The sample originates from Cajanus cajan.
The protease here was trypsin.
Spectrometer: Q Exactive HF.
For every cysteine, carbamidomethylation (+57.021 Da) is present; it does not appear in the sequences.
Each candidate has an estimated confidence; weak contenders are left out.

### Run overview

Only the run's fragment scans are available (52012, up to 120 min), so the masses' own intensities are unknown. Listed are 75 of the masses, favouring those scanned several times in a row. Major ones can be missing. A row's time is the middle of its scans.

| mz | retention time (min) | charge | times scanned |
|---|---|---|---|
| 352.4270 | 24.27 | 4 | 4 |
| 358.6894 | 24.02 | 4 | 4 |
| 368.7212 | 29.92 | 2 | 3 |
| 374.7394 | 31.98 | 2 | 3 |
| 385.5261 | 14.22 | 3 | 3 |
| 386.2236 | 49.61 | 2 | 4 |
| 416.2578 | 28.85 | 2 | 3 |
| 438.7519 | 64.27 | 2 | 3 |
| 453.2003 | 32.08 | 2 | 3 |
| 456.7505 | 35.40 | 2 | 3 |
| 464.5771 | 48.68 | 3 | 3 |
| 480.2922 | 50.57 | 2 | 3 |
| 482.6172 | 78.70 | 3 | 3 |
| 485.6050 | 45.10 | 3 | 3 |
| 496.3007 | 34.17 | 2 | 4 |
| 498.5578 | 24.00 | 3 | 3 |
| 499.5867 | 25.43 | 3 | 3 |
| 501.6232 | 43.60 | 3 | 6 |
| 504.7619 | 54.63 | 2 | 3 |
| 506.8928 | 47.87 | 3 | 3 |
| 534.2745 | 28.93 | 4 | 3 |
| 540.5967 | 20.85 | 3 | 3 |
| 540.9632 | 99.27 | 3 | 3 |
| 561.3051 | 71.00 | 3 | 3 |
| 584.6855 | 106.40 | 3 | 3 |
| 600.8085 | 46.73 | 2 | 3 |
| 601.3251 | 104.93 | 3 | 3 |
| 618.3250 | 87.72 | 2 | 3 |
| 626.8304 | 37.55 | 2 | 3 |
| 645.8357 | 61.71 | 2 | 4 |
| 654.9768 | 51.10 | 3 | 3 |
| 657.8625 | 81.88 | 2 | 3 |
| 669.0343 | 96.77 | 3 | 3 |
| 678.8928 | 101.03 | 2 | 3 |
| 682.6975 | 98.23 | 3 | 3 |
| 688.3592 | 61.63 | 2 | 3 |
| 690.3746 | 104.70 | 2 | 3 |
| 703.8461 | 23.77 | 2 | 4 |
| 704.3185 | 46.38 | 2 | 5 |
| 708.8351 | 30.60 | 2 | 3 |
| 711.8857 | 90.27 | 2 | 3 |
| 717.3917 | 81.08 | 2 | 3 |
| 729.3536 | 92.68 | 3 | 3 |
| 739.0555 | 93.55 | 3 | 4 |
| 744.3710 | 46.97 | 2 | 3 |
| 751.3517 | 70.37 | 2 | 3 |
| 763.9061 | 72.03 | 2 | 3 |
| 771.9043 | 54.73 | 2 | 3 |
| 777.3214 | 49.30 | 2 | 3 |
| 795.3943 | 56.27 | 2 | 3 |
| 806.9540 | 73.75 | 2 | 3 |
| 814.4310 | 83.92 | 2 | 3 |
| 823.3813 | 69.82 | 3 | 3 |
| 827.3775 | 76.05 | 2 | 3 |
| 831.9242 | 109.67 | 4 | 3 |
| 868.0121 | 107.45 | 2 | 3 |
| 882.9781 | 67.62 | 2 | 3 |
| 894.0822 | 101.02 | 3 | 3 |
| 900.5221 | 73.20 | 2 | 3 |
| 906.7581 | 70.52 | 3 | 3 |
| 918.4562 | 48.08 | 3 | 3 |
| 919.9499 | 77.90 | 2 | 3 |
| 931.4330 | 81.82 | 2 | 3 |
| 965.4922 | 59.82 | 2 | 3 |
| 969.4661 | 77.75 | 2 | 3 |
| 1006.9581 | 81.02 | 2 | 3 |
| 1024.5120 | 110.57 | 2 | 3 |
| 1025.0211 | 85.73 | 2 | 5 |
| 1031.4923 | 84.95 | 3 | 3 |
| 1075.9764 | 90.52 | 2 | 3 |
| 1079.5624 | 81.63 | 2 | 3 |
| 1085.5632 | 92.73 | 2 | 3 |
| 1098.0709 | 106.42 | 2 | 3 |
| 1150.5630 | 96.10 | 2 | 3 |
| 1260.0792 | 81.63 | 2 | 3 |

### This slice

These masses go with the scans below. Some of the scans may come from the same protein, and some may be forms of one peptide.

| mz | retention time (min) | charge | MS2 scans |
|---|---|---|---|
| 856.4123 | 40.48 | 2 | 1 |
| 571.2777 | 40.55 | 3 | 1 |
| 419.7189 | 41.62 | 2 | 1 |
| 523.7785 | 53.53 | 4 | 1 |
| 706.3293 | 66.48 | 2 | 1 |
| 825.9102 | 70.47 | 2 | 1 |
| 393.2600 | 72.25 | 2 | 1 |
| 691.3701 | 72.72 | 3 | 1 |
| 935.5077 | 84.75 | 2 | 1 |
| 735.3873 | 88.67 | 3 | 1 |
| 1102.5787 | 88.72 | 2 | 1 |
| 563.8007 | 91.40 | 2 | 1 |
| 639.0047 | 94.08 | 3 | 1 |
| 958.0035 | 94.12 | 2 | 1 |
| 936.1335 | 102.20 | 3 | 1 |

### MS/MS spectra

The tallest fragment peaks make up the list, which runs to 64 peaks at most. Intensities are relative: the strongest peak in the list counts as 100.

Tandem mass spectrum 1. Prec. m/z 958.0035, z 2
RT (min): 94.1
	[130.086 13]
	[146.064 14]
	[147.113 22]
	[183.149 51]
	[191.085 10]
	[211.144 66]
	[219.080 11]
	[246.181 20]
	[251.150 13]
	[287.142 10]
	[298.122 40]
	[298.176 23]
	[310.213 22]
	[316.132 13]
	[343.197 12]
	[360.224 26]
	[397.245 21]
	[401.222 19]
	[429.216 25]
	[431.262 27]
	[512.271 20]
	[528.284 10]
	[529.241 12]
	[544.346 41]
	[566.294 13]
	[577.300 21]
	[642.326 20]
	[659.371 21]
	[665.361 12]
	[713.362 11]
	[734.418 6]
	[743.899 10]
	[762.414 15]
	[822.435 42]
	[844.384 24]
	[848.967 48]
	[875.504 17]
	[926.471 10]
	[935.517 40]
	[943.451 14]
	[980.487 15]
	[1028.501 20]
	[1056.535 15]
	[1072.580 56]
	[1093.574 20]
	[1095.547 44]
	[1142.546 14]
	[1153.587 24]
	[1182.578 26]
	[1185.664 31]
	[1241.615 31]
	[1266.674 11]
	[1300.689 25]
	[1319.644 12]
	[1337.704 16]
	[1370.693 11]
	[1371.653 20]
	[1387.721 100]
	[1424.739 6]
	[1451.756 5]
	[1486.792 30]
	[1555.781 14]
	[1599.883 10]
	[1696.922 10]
Plausible peptides:
1. MSPLVSDLHLYDIANVK 99%
Source protein: malate dehydrogenase (KK1_001756, A0A151SL18)
Annotated peaks: 1387.721 y12+, 211.144 internal-PL, 1072.580 y9+, 183.149 internal-PL-CO, 848.967 y15++, 822.435 y7+, 544.346 y5+, 935.517 y8+, 298.122 b3-H2O+, 1185.664 y10+, 1486.792 y13+, 431.262 y4+, 360.224 y3+, 429.216 b4+, 1300.689 y11+, 298.176 internal-SPL, 310.213 internal-PLV, 147.113 y1+, 397.245 internal-SPLV, 659.371 y6+, 512.271 internal-PLVSD, 1093.574 b10+, 1371.653 b12+, 246.181 y2+, 401.222 a4+, 980.487 b9+, 1555.781 b14+, 316.132 b3+, 130.086 y1-NH3+, 251.150 internal-LH, 529.241 internal-HLYD, 343.197 y3-NH3+, 1370.693 y12-NH3+, 219.080 b2+, 191.085 a2+, 528.284 b5+, 743.899 y13++, 1696.922 y15+, 1599.883 y14+

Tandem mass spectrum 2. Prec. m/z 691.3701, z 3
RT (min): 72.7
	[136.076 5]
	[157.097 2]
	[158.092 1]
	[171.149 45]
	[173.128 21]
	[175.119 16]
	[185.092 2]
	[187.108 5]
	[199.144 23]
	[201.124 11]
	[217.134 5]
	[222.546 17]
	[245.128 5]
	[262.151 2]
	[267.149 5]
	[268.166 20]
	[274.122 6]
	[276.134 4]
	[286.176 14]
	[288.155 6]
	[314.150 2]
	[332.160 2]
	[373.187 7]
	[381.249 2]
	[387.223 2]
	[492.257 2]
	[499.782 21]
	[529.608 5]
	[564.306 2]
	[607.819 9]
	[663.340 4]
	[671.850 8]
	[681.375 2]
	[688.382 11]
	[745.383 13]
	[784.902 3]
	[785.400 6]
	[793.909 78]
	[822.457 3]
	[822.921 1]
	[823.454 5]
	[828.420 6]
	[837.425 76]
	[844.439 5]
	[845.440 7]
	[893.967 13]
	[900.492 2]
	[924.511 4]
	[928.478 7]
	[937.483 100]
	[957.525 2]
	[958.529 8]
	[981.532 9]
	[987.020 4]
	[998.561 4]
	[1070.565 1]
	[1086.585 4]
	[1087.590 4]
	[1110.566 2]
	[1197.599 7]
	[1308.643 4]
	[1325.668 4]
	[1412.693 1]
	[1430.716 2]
Plausible peptides:
1. VVSISPFQSEGPRPVMVSR 99%
Source protein: Translocase of chloroplast (KK1_018623, A0A151TAI4)
Annotated peaks: 937.483 y17++, 793.909 y14++, 837.425 y15++, 171.149 a2+, 199.144 b2+, 499.782 y9++, 173.128 internal-SI-CO, 268.166 b3-H2O+, 175.119 y1+, 286.176 b3+, 893.967 y16++, 745.383 y13++, 688.382 y6+, 201.124 internal-SI, 981.532 y9-NH3+, 607.819 y11++, 671.850 y12++, 928.478 b9-NH3+, 373.187 internal-PFQ, 1197.599 y11-NH3+, 288.155 internal-SIS, 785.400 y14-NH3++, 828.420 y15-H2O++, 187.108 internal-VS, 245.128 y2-NH3+, 276.134 internal-FQ, 987.020 y18++, 998.561 y9+, 924.511 y8-NH3+, 663.340 y12-NH3++, 1325.668 y12-NH3+, 784.902 y14-H2O++, 262.151 y2+, 314.150 internal-SPF-H2O, 1110.566 y10-NH3+, 381.249 b4-H2O+, 185.092 internal-SP, 564.306 y10++, 157.097 internal-SP-CO, 387.223 internal-VSIS, 332.160 internal-SPF, 492.257 y4+, 158.092 y1-NH3+

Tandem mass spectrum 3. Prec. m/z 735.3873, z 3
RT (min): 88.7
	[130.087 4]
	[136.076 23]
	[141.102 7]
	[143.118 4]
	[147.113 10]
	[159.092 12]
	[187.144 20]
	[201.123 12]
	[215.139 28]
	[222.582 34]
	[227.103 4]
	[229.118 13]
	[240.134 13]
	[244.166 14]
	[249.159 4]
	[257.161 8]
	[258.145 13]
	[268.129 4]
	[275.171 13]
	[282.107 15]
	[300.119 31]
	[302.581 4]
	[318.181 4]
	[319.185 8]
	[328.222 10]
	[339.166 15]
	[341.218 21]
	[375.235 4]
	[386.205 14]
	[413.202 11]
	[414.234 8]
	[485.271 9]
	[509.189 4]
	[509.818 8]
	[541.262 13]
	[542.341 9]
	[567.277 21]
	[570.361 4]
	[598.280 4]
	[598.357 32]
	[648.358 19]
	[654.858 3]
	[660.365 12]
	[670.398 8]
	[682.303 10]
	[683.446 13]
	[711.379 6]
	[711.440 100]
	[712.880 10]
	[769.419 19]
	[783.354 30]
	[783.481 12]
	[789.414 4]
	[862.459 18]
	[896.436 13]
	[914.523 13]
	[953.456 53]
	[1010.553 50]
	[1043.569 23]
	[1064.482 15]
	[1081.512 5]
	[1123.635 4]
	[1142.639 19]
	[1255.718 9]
Plausible peptides:
1. KGVEALIPSDLQGLTDYEQK 99%
Source protein: malate dehydrogenase (KK1_001756, A0A151SL18)
Annotated peaks: 711.440 b7+, 953.456 y8+, 1010.553 b10+, 598.357 b6+, 300.119 internal-PSD, 783.354 y6+, 215.139 internal-LT, 136.076 imm. Y, 567.277 y4+, 187.144 internal-LT-CO, 282.107 internal-PSD-H2O, 1064.482 y9-NH3+, 386.205 y3-H2O+, 229.118 internal-VE, 258.145 y2-NH3+, 896.436 y7+, 541.262 y9++, 683.446 a7+, 275.171 y2+, 201.123 internal-VE-CO, 413.202 internal-IPSD, 682.303 y5+, 147.113 y1+, 485.271 b5+, 257.161 y2-H2O+, 414.234 b4+, 1081.512 y9+, 1123.635 b11+, 570.361 a6+, 598.280 internal-PSDLQG, 130.087 y1-NH3+, 509.189 internal-TDYE, 654.858 b13++

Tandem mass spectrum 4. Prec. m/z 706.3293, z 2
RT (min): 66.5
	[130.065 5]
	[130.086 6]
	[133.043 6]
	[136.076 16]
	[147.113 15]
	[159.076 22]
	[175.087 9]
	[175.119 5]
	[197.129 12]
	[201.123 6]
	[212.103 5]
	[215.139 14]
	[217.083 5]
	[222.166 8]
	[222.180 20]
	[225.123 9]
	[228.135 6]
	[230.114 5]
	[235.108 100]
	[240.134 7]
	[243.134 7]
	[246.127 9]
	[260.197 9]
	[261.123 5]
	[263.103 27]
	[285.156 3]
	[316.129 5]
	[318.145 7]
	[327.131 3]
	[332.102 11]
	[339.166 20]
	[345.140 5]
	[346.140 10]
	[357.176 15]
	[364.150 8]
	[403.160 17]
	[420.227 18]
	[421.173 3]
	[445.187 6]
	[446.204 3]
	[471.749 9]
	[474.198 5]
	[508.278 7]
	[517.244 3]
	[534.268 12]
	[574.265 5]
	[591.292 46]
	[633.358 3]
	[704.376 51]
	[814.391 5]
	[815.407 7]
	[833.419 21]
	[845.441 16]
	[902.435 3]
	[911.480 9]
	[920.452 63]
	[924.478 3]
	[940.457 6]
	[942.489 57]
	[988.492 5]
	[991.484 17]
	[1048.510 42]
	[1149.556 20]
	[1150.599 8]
Plausible peptides:
1. DFTGASELGNCLK 99%
Source protein: malate dehydrogenase (KK1_001756, A0A151SL18)
Annotated peaks: 235.108 a2+, 920.452 y8+, 704.376 y6+, 591.292 y5+, 1048.510 y10+, 263.103 b2+, 159.076 internal-TG, 833.419 y7+, 1149.556 y11+, 420.227 y3+, 991.484 y9+, 403.160 b4-H2O+, 147.113 y1+, 215.139 internal-EL-CO, 534.268 y4+, 332.102 internal-GNC, 346.140 b3-H2O+, 225.123 internal-EL-H2O, 260.197 y2+, 364.150 b3+, 815.407 y7-H2O+, 243.134 internal-EL, 130.086 y1-NH3+, 445.187 internal-LGNC, 133.043 imm. C(cam), 574.265 y5-NH3+, 230.114 internal-TGA, 474.198 b5-H2O+, 212.103 internal-TGA-H2O, 345.140 internal-GASE, 217.083 internal-SE, 285.156 internal-LGN, 421.173 b4+, 517.244 y4-NH3+, 902.435 y8-H2O+

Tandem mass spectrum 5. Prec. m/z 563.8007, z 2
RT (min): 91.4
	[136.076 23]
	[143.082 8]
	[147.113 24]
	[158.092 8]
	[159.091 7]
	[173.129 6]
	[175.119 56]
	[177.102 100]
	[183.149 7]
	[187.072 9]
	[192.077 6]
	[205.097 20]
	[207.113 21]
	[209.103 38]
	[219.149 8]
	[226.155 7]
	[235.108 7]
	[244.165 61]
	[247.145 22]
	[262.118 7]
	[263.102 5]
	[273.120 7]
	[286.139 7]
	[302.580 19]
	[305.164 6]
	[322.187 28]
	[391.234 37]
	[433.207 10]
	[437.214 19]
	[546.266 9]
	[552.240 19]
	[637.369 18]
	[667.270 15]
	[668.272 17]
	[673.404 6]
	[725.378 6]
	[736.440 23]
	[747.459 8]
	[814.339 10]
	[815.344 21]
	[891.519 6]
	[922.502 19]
Plausible peptides:
1. GFGEVFVFPK 99%
Source protein: Nudix hydrolase domain-containing protein (KK1_028931, A0A151S3F4)
Annotated peaks: 177.102 a2+, 244.165 y2+, 391.234 y3+, 147.113 y1+, 736.440 y6+, 247.145 internal-VF, 205.097 b2+, 922.502 y8+, 637.369 y5+, 433.207 internal-FGEV, 187.072 internal-GE, 219.149 internal-VF-CO, 262.118 b3+, 226.155 y2-H2O+, 286.139 internal-GEV

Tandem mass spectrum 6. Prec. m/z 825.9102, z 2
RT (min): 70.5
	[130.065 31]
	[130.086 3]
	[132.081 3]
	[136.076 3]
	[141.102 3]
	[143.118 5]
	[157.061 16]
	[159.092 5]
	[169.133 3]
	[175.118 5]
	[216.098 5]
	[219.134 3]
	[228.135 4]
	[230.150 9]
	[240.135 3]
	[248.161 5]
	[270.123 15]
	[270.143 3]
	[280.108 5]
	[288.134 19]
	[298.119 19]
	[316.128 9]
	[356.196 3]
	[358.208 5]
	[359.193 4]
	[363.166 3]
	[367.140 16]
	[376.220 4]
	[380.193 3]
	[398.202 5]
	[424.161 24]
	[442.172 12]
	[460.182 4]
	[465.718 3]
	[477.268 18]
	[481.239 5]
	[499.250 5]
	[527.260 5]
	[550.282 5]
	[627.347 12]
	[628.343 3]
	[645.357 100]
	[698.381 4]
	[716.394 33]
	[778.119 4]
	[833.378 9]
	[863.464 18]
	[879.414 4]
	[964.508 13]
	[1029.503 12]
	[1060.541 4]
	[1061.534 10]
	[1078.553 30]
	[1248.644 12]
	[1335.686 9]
Plausible peptides:
1. EWSGINTFAPATQTK 99%
Source protein: Translocase of chloroplast (KK1_018623, A0A151TAI4)
Annotated peaks: 645.357 y6+, 716.394 y7+, 1078.553 y10+, 298.119 b2-H2O+, 288.134 a2+, 863.464 y8+, 477.268 y4+, 964.508 y9+, 627.347 y6-H2O+, 442.172 b4-H2O+, 1248.644 y12+, 1061.534 y10-NH3+, 316.128 b2+, 230.150 y2-H2O+, 1335.686 y13+, 398.202 internal-PATQ, 216.098 internal-NT, 358.208 y3-H2O+, 499.250 internal-PATQT, 248.161 y2+, 159.092 imm. W, 460.182 b4+, 359.193 y3-NH3+, 1060.541 y10-H2O+, 698.381 y7-H2O+, 228.135 internal-IN, 376.220 y3+, 270.143 internal-PAT, 130.086 y1-NH3+, 363.166 internal-NTF, 240.135 internal-APA

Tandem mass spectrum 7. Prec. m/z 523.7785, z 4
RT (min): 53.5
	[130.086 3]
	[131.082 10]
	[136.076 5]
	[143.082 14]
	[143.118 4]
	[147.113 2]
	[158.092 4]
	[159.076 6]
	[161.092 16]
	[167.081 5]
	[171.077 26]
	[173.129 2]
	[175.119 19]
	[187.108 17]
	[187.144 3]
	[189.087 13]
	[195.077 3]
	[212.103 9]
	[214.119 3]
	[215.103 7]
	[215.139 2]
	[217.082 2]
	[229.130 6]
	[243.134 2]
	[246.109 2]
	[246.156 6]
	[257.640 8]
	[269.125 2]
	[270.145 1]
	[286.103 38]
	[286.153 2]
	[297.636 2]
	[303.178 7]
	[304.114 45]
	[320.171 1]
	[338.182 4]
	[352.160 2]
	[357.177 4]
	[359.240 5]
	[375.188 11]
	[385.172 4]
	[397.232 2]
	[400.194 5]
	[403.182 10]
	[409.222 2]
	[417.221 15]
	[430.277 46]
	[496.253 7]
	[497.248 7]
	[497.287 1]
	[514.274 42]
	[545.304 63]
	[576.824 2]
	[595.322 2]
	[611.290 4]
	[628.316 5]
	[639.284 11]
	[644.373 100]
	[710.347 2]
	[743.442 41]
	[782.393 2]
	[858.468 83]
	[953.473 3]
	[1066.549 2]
Plausible peptides:
1. SASIHVDKDLIEGPNPNQR at M+2 90%
Source protein: Translocase of chloroplast (KK1_018623, A0A151TAI4)
Annotated peaks: 514.274 y4+, 175.119 y1+, 417.221 y3+, 131.082 a2+, 257.640 y4++, 303.178 y2+, 497.248 y4-NH3+, 496.253 b5+, 159.076 b2+, 400.194 y3-NH3+, 628.316 y5+, 158.092 y1-NH3+, 611.290 y5-NH3+, 953.473 b9+, 710.347 b7+, 782.393 y7+, 246.109 b3+, 595.322 b6+, 1066.549 b10+, 286.153 y2-NH3+

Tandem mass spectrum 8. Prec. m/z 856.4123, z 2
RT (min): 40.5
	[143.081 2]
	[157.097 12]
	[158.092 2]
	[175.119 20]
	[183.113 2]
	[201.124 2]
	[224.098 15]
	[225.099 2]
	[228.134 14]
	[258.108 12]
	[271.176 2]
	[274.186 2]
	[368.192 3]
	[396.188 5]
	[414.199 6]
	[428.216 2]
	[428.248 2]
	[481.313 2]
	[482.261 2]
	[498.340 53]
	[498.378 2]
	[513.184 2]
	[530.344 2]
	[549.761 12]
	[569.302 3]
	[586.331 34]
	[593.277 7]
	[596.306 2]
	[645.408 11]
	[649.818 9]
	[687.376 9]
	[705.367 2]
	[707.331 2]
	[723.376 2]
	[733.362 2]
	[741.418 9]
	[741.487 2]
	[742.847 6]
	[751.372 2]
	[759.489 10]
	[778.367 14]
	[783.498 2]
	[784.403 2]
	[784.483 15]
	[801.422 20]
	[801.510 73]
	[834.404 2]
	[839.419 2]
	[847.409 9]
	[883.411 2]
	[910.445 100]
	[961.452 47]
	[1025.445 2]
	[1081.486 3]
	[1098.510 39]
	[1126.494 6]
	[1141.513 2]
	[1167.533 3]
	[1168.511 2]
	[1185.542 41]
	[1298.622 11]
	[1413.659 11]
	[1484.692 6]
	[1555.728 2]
Plausible peptides:
1. GVAADLSHCNTPSQVR 99%
Source protein: malate dehydrogenase (KK1_001756, A0A151SL18)
Annotated peaks: 961.452 y8+, 1185.542 y10+, 1098.510 y9+, 586.331 y5+, 801.422 y7+, 175.119 y1+, 778.367 y14++, 228.134 b3+, 157.097 b2+, 549.761 y9++, 258.108 internal-AAD, 1413.659 y12+, 1298.622 y11+, 687.376 y6+, 847.409 parent-H2O++, 649.818 y11++, 593.277 y10++, 1484.692 y13+, 1126.494 b11+, 742.847 y13++, 414.199 b5+, 396.188 b5-H2O+, 1081.486 y9-NH3+, 569.302 y5-NH3+, 1167.533 y10-H2O+, 1168.511 y10-NH3+, 1555.728 y14+, 707.331 y12++, 723.376 a8+, 274.186 y2+, 225.099 internal-SH, 513.184 internal-HCNT, 158.092 y1-NH3+, 784.403 y7-NH3+, 143.081 internal-AA, 751.372 b8+, 733.362 b8-H2O+, 183.113 internal-LS-H2O, 1025.445 b10+, 201.124 internal-LS, 596.306 b7-H2O+

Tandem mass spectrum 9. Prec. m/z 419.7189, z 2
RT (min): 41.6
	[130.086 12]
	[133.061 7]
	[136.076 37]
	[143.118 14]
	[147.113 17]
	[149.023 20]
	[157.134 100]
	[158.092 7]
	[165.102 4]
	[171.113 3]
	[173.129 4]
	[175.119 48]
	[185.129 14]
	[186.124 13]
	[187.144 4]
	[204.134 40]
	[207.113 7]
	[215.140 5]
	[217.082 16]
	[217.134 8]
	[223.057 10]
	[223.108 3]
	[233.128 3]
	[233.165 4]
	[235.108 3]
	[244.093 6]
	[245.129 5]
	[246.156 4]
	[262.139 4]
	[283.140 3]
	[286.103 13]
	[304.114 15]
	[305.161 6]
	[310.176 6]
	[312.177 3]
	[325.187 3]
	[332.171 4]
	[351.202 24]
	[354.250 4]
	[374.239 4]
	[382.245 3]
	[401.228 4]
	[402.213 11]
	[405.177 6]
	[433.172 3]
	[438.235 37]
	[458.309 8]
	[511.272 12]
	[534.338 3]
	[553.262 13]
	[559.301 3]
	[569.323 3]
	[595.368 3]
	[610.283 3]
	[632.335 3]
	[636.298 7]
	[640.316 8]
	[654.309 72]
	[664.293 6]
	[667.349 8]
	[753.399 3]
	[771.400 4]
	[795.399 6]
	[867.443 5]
Plausible peptides:
1. AITDSFGK 99%
Source protein: Translocase of chloroplast (KK1_018623, A0A151TAI4)
Annotated peaks: 157.134 a2+, 654.309 y6+, 204.134 y2+, 438.235 y4+, 351.202 y3+, 147.113 y1+, 217.082 internal-TD, 304.114 internal-TDS, 185.129 b2+, 286.103 internal-TDS-H2O, 186.124 y2-H2O+, 553.262 y5+, 130.086 y1-NH3+, 207.113 internal-SF-CO, 636.298 y6-H2O+, 215.140 internal-IT, 187.144 internal-IT-CO, 235.108 internal-SF

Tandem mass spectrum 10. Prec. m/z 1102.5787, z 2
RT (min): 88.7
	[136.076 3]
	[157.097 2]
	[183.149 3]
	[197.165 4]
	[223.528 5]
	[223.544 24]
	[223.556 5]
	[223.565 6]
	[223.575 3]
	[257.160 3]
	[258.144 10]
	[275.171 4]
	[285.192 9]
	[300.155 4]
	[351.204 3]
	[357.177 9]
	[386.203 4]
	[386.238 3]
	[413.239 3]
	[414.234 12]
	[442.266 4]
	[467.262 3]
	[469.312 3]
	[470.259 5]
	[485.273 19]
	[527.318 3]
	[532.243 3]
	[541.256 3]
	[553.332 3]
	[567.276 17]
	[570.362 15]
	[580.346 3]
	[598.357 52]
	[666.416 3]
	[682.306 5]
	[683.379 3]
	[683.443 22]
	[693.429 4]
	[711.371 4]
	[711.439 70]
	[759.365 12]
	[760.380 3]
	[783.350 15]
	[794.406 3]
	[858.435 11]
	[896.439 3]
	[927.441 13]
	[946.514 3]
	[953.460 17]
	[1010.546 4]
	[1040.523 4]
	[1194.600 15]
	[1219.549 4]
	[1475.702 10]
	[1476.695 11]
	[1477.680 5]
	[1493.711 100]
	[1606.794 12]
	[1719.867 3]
Same neutral mass as scan 3, in a different charge state and at about the same time. Shared peaks include that scan's b7+, b10+, y2+, y4+, y5+, y6+, y7+ and y8+.
Plausible peptides:
1. KGVEALIPSDLQGLTDYEQK 99%
Source protein: malate dehydrogenase (KK1_001756, A0A151SL18)
Annotated peaks: 1493.711 y13+, 711.439 b7+, 598.357 b6+, 683.443 a7+, 485.273 b5+, 953.460 y8+, 567.276 y4+, 570.362 a6+, 1194.600 y10+, 783.350 y6+, 1606.794 y14+, 414.234 b4+, 1476.695 y13-NH3+, 258.144 y2-NH3+, 1475.702 y13-H2O+, 285.192 b3+, 357.177 internal-DLQ, 682.306 y5+, 1010.546 b10+, 275.171 y2+, 386.203 y3-H2O+, 693.429 b7-H2O+, 300.155 internal-VEA, 1719.867 y15+, 580.346 b6-H2O+, 467.262 b5-H2O+, 896.439 y7+, 136.076 imm. Y, 386.238 a4+, 413.239 internal-VEAL, 257.160 y2-H2O+, 157.097 internal-GV

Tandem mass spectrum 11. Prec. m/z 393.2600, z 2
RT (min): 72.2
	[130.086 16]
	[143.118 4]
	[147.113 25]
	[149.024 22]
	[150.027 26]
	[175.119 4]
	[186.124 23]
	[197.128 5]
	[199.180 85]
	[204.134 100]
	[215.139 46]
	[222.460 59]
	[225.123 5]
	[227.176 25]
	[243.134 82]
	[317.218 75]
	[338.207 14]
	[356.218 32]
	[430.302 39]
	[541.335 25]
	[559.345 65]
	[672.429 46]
Plausible peptides:
1. LIELLGK 50%
2. LLELLGK 50%
Source protein: Translocase of chloroplast (KK1_018623, A0A151TAI4)
Annotated peaks under the best match: 204.134 y2+, 199.180 a2+, 243.134 internal-IE, 317.218 y3+, 559.345 y5+, 215.139 internal-IE-CO, 672.429 y6+, 430.302 y4+, 356.218 b3+, 541.335 y5-H2O+, 227.176 b2+, 147.113 y1+, 186.124 y2-H2O+, 130.086 y1-NH3+, 338.207 b3-H2O+, 225.123 internal-IE-H2O

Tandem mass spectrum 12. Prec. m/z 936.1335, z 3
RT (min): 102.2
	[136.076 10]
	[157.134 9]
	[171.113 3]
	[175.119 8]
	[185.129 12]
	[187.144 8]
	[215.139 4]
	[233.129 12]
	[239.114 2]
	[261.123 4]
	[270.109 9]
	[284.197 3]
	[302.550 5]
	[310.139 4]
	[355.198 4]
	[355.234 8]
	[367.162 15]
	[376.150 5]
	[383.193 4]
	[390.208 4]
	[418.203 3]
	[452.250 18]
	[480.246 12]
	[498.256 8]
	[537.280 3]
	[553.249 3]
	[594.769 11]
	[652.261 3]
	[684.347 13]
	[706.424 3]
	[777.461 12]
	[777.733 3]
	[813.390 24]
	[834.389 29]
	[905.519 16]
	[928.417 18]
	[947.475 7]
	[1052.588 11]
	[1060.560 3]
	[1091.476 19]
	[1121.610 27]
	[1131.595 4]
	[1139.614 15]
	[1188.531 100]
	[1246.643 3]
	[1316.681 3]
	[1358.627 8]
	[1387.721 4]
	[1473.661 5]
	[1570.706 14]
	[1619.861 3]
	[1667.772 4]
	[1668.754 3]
Plausible peptides:
1. AIVALTHAQFSPPDGLPYDEFFSQR 99%
Source protein: Translocase of chloroplast (KK1_018623, A0A151TAI4)
Annotated peaks: 1188.531 y9+, 834.389 y14++, 1121.610 b11-H2O+, 813.390 y6+, 1091.476 y8+, 928.417 y7+, 905.519 b9+, 1139.614 b11+, 367.162 internal-PPDG, 1570.706 y13+, 684.347 y5+, 777.461 b8+, 233.129 internal-PY-CO, 185.129 b2+, 480.246 internal-PPDGL, 1052.588 b10+, 594.769 y9++, 136.076 imm. Y, 157.134 a2+, 270.109 internal-PDG, 1358.627 y11+, 187.144 internal-LT-CO, 175.119 y1+, 355.234 b4+, 1473.661 y12+, 376.150 internal-PYD, 310.139 internal-PPD, 215.139 internal-LT, 261.123 internal-PY, 390.208 y3+, 1667.772 y14+, 383.193 internal-PDGL, 284.197 b3+, 706.424 b7+, 652.261 internal-PYDEF, 537.280 y4+, 171.113 internal-VA, 239.114 internal-TH

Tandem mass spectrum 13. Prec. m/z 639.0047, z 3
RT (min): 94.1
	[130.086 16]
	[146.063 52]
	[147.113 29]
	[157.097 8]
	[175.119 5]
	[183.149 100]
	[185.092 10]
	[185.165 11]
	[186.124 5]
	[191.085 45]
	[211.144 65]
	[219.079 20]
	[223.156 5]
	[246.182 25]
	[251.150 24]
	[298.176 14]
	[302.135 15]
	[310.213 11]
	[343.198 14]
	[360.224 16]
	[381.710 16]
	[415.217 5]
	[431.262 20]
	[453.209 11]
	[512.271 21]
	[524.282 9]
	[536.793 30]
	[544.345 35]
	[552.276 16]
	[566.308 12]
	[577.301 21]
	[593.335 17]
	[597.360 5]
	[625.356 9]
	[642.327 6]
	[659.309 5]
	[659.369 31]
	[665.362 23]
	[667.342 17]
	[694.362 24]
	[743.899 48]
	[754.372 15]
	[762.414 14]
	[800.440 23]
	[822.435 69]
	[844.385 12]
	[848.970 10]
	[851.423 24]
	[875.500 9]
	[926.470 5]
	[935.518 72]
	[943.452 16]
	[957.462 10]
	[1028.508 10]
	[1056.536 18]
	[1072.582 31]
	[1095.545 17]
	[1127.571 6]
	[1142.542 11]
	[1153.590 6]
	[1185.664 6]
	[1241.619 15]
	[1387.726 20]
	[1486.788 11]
Same neutral mass as scan 1, at another charge and at about the same time. Shared peaks include that scan's y7+, y8+, y9+, y10+, y12+, y13+, y13++ and y15++.
Plausible peptides:
1. MSPLVSDLHLYDIANVK 99%
Source protein: malate dehydrogenase (KK1_001756, A0A151SL18)
Annotated peaks: 183.149 internal-PL-CO, 935.518 y8+, 822.435 y7+, 211.144 internal-PL, 743.899 y13++, 191.085 a2+, 544.345 y5+, 1072.582 y9+, 659.369 y6+, 536.793 y9++, 147.113 y1+, 246.182 y2+, 251.150 internal-LH, 694.362 y12++, 800.440 y14++, 512.271 internal-PLVSD, 1387.726 y12+, 219.079 b2+, 431.262 y4+, 593.335 y10++, 360.224 y3+, 130.086 y1-NH3+, 302.135 internal-VSD, 298.176 internal-SPL, 343.198 y3-NH3+, 1486.788 y13+, 310.213 internal-PLV, 453.209 internal-SDLH, 185.092 internal-SP, 848.970 y15++, 625.356 internal-PLVSDL, 157.097 internal-SP-CO, 1185.664 y10+, 415.217 internal-LVSD, 223.156 internal-LH-CO

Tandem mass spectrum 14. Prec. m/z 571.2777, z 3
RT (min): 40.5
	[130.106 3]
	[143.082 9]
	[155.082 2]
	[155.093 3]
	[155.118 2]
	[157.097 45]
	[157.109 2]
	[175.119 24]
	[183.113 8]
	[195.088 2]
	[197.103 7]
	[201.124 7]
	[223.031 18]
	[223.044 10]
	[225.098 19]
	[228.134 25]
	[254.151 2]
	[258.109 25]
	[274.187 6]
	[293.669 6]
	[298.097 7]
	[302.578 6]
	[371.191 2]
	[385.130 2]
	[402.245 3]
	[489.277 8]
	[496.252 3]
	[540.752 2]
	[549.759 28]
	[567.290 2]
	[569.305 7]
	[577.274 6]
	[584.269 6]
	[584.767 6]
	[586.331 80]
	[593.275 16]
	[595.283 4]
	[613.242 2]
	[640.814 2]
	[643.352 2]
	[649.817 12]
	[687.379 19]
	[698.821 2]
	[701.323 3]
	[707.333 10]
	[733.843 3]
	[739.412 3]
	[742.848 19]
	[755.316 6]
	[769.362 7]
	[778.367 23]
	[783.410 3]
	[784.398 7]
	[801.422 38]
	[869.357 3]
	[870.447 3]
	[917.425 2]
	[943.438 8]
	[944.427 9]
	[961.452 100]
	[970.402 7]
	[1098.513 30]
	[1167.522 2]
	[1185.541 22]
Same neutral mass as scan 8, at another charge and at about the same time. Shared peaks include that scan's y9+, y9++, y10+, y10++, y11++, y12++, y13++ and y14++.
Plausible peptides:
1. GVAADLSHCNTPSQVR 99%
Source protein: malate dehydrogenase (KK1_001756, A0A151SL18)
Annotated peaks: 961.452 y8+, 586.331 y5+, 157.097 b2+, 801.422 y7+, 1098.513 y9+, 549.759 y9++, 228.134 b3+, 258.109 internal-AAD, 175.119 y1+, 778.367 y14++, 1185.541 y10+, 687.379 y6+, 742.848 y13++, 225.098 internal-SH, 593.275 y10++, 649.817 y11++, 707.333 y12++, 944.427 y8-NH3+, 143.082 internal-AA, 943.438 y8-H2O+, 183.113 internal-LS-H2O, 489.277 y4+, 298.097 internal-HC, 569.305 y5-NH3+, 197.103 internal-SH-CO, 784.398 y7-NH3+, 201.124 internal-LS, 769.362 b15++, 584.767 y10-NH3++, 274.187 y2+, 584.269 y10-H2O++, 293.669 y5++, 402.245 y3+, 783.410 y7-H2O+, 733.843 y13-H2O++, 540.752 y9-H2O++, 1167.522 y10-H2O+, 698.821 y12-NH3++, 640.814 y11-H2O++, 157.109 y1-H2O+, 371.191 internal-AADL, 385.130 internal-SHC

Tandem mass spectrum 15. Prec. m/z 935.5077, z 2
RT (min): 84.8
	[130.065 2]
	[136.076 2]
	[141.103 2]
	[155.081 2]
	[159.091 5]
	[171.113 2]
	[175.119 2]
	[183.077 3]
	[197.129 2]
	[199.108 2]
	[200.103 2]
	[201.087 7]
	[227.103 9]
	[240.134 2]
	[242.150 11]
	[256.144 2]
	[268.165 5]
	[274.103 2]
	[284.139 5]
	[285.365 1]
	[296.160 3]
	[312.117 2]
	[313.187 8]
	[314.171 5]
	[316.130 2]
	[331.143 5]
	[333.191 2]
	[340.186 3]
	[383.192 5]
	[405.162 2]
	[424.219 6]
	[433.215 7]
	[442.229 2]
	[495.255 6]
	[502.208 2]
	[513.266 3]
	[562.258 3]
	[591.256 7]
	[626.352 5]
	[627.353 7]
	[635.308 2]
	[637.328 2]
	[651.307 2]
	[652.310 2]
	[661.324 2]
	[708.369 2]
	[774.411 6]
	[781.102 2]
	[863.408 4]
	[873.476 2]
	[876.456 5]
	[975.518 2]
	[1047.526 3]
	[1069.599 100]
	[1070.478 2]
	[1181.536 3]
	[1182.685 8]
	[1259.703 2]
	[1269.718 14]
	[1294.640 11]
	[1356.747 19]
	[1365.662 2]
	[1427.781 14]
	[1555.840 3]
Plausible peptides:
1. EAIQASSIPVVLVENSGR at M+1 99%
Source protein: Translocase of chloroplast (KK1_018623, A0A151TAI4)
Annotated peaks: 1069.599 y10+, 1356.747 y13+, 1427.781 y14+, 1269.718 y12+, 242.150 internal-IQ, 1182.685 y11+, 313.187 internal-AIQ, 201.087 b2+, 433.215 y4+, 495.255 b5-H2O+, 424.219 b4-H2O+, 774.411 y7+, 626.352 y12-H2O++, 314.171 b3+, 296.160 b3-H2O+, 183.077 b2-H2O+, 513.266 b5+, 562.258 y5+, 1555.840 y15+, 200.103 internal-QA, 661.324 y6+, 197.129 internal-PV, 873.476 y8+, 175.119 y1+, 442.229 b4+

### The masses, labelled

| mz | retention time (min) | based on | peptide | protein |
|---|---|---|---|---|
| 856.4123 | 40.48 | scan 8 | GVAADLSHCNTPSQVR | malate dehydrogenase (A0A151SL18) |
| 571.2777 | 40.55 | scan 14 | GVAADLSHCNTPSQVR | malate dehydrogenase (A0A151SL18) |
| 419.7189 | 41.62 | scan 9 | AITDSFGK | Translocase of chloroplast (A0A151TAI4) |
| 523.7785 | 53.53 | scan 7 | SASIHVDKDLIEGPNPNQR at M+2 | Translocase of chloroplast (A0A151TAI4) |
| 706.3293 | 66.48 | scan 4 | DFTGASELGNCLK | malate dehydrogenase (A0A151SL18) |
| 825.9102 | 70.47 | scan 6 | EWSGINTFAPATQTK | Translocase of chloroplast (A0A151TAI4) |
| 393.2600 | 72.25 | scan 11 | LIELLGK (I or L uncertain) | Translocase of chloroplast (A0A151TAI4) |
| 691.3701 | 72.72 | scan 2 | VVSISPFQSEGPRPVMVSR | Translocase of chloroplast (A0A151TAI4) |
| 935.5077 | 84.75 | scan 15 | EAIQASSIPVVLVENSGR at M+1 | Translocase of chloroplast (A0A151TAI4) |
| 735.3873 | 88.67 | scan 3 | KGVEALIPSDLQGLTDYEQK | malate dehydrogenase (A0A151SL18) |
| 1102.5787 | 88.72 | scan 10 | KGVEALIPSDLQGLTDYEQK | malate dehydrogenase (A0A151SL18) |
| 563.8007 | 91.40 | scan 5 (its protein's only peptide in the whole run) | GFGEVFVFPK | Nudix hydrolase domain-containing protein (A0A151S3F4) (rests on one peptide) |
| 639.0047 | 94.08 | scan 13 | MSPLVSDLHLYDIANVK | malate dehydrogenase (A0A151SL18) |
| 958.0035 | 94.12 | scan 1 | MSPLVSDLHLYDIANVK | malate dehydrogenase (A0A151SL18) |
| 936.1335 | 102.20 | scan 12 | AIVALTHAQFSPPDGLPYDEFFSQR | Translocase of chloroplast (A0A151TAI4) |

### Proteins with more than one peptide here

- Scans 1, 3, 4, 8, 10, 13 and 14: 4 peptides of malate dehydrogenase (KK1_001756, A0A151SL18). These scans cover residues 115-160 and 364-383 of its 410 residues.
- Scans 2, 6, 7, 9, 11, 12 and 15: 7 peptides of Translocase of chloroplast (KK1_018623, A0A151TAI4). These scans cover residues 8-29, 62-80, 142-149, 155-179, 196-213 and 246-264 of its 313 residues.